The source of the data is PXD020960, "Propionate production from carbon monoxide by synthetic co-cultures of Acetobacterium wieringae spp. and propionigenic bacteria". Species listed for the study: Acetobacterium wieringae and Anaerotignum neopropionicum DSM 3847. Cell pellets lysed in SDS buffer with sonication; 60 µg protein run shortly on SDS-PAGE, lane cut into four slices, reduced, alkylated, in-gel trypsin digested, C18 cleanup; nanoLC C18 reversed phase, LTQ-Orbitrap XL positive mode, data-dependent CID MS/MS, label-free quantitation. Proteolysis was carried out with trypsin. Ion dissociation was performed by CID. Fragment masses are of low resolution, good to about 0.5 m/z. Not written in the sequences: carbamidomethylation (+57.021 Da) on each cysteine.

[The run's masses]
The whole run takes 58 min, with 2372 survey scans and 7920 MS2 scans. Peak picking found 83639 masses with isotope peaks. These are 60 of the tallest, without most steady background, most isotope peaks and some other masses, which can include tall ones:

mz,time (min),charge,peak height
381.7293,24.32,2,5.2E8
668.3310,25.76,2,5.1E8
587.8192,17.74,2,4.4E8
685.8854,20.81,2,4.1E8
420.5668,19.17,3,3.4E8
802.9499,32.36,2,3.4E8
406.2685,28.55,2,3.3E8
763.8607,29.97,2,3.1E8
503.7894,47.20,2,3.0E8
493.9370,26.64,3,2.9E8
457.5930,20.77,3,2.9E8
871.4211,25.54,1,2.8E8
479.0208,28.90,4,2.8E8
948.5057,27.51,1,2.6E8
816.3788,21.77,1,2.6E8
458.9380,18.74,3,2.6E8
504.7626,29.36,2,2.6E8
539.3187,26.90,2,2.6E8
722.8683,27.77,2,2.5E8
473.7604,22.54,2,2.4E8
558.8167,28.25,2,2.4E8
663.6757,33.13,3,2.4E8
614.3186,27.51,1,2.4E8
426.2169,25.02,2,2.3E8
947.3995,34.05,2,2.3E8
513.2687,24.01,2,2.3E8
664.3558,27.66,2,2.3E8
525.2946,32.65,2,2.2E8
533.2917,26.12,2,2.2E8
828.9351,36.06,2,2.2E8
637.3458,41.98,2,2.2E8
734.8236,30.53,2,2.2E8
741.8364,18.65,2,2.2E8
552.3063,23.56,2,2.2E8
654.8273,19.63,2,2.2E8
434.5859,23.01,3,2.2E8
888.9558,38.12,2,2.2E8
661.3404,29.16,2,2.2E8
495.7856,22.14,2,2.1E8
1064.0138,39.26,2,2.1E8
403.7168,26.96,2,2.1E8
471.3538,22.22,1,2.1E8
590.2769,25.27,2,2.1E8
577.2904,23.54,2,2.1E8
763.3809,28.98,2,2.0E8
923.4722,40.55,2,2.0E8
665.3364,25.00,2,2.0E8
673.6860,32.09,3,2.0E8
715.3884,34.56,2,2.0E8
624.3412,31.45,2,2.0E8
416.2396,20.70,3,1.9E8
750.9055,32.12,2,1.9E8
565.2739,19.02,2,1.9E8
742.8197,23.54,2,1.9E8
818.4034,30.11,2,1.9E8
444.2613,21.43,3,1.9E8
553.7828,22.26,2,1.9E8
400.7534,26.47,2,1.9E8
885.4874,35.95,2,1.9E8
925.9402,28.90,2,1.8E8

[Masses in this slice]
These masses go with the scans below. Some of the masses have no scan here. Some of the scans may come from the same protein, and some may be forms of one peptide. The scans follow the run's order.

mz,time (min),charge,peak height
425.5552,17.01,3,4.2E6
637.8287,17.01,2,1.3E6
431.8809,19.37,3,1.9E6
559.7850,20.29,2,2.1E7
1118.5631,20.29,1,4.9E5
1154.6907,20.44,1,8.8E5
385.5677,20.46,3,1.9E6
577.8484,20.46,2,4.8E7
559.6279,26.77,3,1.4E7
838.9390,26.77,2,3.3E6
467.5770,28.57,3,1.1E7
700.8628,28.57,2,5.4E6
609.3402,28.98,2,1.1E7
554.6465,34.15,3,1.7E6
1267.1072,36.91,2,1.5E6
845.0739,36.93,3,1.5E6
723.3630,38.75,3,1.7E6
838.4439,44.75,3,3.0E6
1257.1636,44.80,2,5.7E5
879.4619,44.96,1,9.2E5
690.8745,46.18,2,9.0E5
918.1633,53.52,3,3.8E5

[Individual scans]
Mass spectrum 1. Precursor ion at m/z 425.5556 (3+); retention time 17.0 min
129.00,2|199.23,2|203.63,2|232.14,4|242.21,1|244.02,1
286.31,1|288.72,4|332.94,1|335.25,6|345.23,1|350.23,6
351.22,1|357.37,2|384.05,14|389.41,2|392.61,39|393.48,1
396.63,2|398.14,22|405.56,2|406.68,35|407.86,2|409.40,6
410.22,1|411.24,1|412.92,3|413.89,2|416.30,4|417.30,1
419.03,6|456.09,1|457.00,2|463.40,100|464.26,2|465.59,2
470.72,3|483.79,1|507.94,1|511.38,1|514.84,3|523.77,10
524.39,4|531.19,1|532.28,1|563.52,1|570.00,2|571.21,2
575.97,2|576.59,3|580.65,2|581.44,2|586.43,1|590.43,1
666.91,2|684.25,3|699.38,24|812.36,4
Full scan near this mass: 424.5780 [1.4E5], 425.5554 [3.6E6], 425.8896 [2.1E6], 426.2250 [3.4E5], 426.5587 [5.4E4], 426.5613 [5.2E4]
Fragment matches: y2 at 335.25 | y4 at 463.40 | y5 at 576.59 | y5++ at 288.72 | y10++ at 581.44 | b3 at 357.37 | b6 at 699.38 | b6++ at 350.23 | b7++ at 406.68 | b7-H2O++ at 398.14 | y4 M+1 at 464.26
First choice: LKDVNEIGACR - 0.99

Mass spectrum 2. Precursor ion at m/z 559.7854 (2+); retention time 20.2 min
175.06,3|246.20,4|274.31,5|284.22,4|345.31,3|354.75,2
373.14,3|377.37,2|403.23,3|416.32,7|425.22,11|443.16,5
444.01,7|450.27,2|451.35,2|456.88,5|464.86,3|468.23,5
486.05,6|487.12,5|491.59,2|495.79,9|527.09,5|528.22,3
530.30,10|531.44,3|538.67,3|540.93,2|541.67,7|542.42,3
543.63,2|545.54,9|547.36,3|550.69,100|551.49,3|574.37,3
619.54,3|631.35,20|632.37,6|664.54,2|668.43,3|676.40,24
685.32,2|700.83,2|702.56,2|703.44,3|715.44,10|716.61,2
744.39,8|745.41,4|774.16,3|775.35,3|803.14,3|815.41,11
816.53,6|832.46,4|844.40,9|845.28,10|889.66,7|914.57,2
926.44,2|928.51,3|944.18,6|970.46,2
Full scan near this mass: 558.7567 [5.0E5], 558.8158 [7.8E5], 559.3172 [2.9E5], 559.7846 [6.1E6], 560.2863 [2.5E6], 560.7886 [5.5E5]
Fragment matches: y1 at 175.06 | y2 at 274.31 | y3 at 345.31 | y4 at 416.32 | y5 at 545.54 | y6 at 676.40 | y7 at 775.35 | y8 at 832.46 | y10++ at 495.79 | b6 at 443.16 | b7 at 574.37 | b8 at 703.44 | b10 at 845.28 | y8-NH3 at 815.41 | b6-H2O at 425.22 | b8-H2O at 685.32 | b11-H2O at 926.44 | parent-H2O++ at 550.69 | y8-NH3 M+1 at 816.53
First choice: GATGGVMEAAVR - 0.99

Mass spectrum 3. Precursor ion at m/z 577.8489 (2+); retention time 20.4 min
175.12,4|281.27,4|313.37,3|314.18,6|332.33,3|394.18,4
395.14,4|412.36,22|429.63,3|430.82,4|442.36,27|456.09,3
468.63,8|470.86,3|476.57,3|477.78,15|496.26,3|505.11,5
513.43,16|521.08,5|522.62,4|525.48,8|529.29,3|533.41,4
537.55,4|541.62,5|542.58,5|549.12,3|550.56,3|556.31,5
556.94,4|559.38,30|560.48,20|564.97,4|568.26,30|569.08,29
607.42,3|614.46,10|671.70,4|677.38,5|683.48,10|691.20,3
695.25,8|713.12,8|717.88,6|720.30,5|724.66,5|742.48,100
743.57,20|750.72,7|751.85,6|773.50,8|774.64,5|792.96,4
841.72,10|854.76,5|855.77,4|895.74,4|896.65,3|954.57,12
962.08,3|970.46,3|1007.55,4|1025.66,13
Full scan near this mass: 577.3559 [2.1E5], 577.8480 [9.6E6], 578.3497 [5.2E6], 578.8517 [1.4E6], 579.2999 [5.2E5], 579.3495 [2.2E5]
Fragment matches: y1 at 175.12 | y4 at 442.36 | y5 at 513.43 | y6 at 614.46 | y7 at 742.48 | y8 at 841.72 | y9 at 954.57 | y9++ at 477.78 | b3 at 314.18 | y5-NH3 at 496.26 | y8-H2O++ at 412.36 | y7 M+1 at 743.57
First choice: TVIVQTAPAVR - 0.99

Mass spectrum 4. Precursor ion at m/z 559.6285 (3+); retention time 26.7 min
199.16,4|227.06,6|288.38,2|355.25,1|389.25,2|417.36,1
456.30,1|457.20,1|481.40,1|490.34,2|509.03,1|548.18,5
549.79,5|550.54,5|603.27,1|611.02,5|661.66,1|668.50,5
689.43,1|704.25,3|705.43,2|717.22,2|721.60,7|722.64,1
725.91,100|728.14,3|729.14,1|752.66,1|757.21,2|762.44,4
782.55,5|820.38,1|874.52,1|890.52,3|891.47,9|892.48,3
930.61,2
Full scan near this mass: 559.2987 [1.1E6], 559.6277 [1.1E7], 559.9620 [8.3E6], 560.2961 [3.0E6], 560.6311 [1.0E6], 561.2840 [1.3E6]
Fragment matches: y11++ at 611.02 | y12++ at 668.50 | y13++ at 725.91 | y14++ at 782.55 | b2 at 227.06 | a2 at 199.16
First choice: LIDDLSTSVVRDESK - 0.90

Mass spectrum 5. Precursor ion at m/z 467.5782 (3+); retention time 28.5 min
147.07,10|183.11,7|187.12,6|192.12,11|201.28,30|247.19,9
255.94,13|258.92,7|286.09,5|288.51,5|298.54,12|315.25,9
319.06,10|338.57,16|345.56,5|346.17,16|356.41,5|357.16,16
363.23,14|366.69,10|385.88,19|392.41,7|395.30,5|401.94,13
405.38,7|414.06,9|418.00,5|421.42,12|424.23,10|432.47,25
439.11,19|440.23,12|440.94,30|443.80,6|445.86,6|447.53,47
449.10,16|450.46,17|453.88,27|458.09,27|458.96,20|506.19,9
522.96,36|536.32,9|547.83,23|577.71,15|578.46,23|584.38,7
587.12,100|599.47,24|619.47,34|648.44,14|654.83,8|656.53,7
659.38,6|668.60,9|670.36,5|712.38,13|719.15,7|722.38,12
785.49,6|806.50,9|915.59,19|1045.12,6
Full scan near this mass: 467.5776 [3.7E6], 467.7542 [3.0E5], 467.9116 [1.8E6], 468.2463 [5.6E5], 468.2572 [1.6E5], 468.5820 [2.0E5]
Fragment matches: y3++ at 187.12 | y4++ at 255.94 | y6++ at 401.94 | y7 at 915.59 | y8++ at 522.96 | y9++ at 587.12 | b3 at 357.16 | b5 at 599.47 | y6-NH3 at 785.49 | a2 at 201.28
First choice: DIQEIEYHVVR - 0.95

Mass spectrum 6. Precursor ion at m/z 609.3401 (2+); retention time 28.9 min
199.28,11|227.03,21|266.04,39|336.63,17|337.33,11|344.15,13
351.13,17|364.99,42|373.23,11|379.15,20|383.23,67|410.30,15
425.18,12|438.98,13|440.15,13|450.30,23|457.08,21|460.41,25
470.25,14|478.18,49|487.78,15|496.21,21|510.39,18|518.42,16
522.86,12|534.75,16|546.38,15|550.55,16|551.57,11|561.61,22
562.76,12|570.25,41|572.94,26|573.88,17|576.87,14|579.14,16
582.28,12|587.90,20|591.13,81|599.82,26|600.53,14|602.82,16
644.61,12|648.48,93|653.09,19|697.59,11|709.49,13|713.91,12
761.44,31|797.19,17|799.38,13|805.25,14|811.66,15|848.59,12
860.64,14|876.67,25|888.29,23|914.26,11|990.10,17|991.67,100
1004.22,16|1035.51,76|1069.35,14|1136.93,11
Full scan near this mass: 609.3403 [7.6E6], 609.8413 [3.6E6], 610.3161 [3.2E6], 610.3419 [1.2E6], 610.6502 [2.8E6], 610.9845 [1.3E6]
Fragment matches: y3 at 373.23 | y4 at 460.41 | y5 at 561.61 | y6 at 648.48 | y7 at 761.44 | y8 at 876.67 | y8++ at 438.98 | y9 at 991.67 | b5 at 570.25 | a2 at 199.28 | parent-H2O++ at 600.53
First choice: LIDDLSTSVVR - 0.99

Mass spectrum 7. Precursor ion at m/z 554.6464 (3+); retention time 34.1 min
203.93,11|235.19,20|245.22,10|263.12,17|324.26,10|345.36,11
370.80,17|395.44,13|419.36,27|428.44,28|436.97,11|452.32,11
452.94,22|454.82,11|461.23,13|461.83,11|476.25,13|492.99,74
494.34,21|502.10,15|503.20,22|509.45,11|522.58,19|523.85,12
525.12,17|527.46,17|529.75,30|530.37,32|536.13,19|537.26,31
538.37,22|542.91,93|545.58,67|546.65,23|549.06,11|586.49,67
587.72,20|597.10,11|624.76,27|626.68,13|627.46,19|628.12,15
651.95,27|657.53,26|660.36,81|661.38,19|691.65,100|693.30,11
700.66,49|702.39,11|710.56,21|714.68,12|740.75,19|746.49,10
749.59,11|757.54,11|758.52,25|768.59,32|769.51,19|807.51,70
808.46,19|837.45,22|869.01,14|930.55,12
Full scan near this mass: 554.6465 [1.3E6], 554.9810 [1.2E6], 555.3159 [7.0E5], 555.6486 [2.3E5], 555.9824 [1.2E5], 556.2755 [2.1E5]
Fragment matches: y6 at 586.49 | y7 at 657.53 | y9++ at 428.44 | y10++ at 502.10 | y14++ at 700.66 | b6 at 660.36 | b7 at 807.51 | b8++ at 452.94 | y10-H2O++ at 492.99 | y14-H2O++ at 691.65 | b2-H2O at 245.22 | a2 at 235.19 | y8 or b15++ at 758.52 | parent-H2O+++ at 549.06 | b6 M+1 at 661.38 | b7 M+1 at 808.46
First choice: YVKGPDFPTAGIVLGK - 0.99

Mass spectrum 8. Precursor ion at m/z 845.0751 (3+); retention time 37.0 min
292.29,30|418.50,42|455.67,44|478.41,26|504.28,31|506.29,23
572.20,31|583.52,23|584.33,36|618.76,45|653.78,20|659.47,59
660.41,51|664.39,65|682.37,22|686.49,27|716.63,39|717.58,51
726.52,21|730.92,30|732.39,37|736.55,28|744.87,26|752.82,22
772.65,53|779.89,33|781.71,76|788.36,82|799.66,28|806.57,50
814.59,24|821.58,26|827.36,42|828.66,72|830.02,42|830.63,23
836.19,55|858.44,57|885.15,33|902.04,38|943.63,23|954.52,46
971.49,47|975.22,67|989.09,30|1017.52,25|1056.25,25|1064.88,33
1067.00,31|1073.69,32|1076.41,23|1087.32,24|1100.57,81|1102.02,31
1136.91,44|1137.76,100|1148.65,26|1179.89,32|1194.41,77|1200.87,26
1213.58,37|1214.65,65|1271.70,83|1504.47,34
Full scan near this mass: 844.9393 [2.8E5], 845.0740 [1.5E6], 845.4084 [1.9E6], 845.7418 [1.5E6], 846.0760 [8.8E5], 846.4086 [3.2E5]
Fragment matches: y6 at 584.33 | y8 at 858.44 | y9 at 971.49 | y17++ at 989.09 | y18++ at 1017.52 | y19++ at 1067.00 | b8 at 830.63 | b14++ at 781.71 | b17++ at 975.22 | b19++ at 1073.69 | b20++ at 1102.02 | b21++ at 1137.76 | b22++ at 1194.41 | y7-H2O at 726.52 | b10-NH3 at 1087.32 | a10 at 1076.41
First choice: SLAEVGCINCGQCIINCPVGALK - 0.90

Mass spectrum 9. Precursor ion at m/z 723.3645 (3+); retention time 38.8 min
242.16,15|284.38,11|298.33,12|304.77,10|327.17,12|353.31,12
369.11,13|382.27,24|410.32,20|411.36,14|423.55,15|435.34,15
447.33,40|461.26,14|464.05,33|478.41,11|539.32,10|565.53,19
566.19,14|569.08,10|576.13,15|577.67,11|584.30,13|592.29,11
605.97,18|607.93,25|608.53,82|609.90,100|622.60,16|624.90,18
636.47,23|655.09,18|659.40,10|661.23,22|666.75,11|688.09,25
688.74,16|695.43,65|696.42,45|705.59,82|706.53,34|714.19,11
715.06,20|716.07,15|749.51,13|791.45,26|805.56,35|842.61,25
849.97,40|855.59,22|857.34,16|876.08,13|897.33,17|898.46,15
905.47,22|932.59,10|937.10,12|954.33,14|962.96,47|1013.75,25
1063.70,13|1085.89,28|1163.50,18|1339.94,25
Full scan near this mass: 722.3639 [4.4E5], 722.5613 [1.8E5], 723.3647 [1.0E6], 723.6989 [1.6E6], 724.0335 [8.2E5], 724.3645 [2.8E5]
Fragment matches: nothing assigned
First choice: not identified

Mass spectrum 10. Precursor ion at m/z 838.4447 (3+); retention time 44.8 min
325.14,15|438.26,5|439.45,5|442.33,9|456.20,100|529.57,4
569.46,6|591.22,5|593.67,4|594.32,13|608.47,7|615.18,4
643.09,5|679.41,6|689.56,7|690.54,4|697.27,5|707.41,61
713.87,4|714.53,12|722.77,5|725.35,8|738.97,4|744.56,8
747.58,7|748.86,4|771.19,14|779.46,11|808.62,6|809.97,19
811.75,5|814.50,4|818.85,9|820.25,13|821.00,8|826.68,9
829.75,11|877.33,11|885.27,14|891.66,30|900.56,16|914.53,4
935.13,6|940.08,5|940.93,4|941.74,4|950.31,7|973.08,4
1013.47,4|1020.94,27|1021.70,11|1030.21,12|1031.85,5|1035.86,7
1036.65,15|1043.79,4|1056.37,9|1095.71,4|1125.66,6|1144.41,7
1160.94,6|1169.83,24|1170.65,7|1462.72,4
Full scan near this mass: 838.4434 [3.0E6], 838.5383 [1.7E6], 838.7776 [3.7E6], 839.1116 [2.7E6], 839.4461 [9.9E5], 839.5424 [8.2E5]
Fragment matches: y4 at 442.33 | y5 at 529.57 | y7 at 744.56 | y16++ at 818.85 | y17++ at 900.56 | y18++ at 950.31 | y19++ at 1030.21 | b6 at 615.18 | b7 at 714.53 | b15++ at 779.46 | b20++ at 1036.65 | y16-H2O++ at 809.97 | y17-H2O++ at 891.66 | b5-NH3 at 438.26 | b16-H2O++ at 820.25
First choice: ALQAACVYPVANGIEVLTNSPAVR - 0.90

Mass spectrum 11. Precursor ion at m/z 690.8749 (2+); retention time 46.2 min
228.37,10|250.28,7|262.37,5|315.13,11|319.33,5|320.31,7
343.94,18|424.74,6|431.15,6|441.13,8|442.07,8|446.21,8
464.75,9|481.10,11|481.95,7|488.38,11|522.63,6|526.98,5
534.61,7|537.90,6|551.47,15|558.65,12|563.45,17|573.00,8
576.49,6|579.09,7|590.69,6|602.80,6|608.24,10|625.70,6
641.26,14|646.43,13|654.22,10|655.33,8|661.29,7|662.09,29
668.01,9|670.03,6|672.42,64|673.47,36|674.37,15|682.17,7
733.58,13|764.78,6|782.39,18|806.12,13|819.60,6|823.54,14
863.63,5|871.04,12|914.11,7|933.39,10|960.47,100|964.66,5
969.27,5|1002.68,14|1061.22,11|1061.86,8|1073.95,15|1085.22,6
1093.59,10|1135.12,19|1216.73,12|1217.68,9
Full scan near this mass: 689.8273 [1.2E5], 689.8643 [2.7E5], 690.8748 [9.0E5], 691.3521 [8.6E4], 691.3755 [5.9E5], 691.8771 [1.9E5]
Fragment matches: y8 at 960.47 | y9 at 1061.22 | b10 at 1135.12 | y3-NH3 at 343.94
First choice: YGVTPLEFIDVK - 0.45

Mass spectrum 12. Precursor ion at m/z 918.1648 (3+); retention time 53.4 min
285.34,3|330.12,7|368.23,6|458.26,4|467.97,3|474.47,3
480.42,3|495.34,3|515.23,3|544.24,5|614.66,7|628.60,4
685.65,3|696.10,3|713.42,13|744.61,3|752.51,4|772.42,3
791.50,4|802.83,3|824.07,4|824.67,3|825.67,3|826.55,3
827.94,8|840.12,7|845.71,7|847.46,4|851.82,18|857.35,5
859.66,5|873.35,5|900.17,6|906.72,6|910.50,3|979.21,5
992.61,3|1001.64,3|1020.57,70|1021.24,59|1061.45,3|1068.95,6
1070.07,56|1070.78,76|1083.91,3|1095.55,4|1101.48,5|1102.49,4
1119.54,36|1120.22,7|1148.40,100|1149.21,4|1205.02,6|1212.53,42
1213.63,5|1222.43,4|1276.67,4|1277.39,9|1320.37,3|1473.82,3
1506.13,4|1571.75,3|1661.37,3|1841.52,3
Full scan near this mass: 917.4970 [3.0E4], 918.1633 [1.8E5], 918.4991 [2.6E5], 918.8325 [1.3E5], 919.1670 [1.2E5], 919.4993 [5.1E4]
Fragment matches: y16++ at 873.35 | y19++ at 1020.57 | y20++ at 1070.07 | y21++ at 1119.54 | y22++ at 1148.40 | y23++ at 1212.53 | y24++ at 1276.67 | y24+++ at 851.82 | b3 at 330.12 | b4 at 458.26 | b5 at 515.23 | b7 at 713.42
First choice: AEEQGVVPVVVSGDRDLLQLASETLK - 0.90

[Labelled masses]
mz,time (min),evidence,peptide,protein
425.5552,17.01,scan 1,LKDVNEIGACR,hndD
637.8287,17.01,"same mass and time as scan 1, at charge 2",LKDVNEIGACR,hndD
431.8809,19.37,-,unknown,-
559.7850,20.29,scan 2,GATGGVMEAAVR,hndD
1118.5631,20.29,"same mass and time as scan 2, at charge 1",GATGGVMEAAVR,hndD
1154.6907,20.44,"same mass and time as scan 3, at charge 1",TVIVQTAPAVR,hndD
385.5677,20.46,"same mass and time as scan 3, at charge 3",TVIVQTAPAVR,hndD
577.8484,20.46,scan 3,TVIVQTAPAVR,hndD
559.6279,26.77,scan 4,LIDDLSTSVVRDESK,hndD
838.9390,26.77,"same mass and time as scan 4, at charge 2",LIDDLSTSVVRDESK,hndD
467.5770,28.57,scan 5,DIQEIEYHVVR,hndD
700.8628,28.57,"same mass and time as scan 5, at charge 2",DIQEIEYHVVR,hndD
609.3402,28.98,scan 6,LIDDLSTSVVR,hndD
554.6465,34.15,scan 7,YVKGPDFPTAGIVLGK,gyrA
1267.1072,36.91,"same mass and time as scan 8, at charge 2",SLAEVGCINCGQCIINCPVGALK,hndD
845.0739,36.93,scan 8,SLAEVGCINCGQCIINCPVGALK,hndD
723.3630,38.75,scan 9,unknown,-
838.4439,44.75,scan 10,ALQAACVYPVANGIEVLTNSPAVR,hndD
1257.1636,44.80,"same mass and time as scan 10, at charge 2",ALQAACVYPVANGIEVLTNSPAVR,hndD
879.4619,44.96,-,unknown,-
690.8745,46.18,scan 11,YGVTPLEFIDVK (only a guess),"polA, if the peptide is right"
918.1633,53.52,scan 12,AEEQGVVPVVVSGDRDLLQLASETLK,polA

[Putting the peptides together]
- Scans 1, 2, 3, 4, 5, 6, 8 and 10: 8 peptides of NADP-reducing hydrogenase subunit HndC (hndD, A0A1F2PKU0, Acetobacterium wieringae). These scans cover residues 38-48, 59-82, 133-147, 185-207, 225-235, 419-430 and 440-450 of its 583 residues.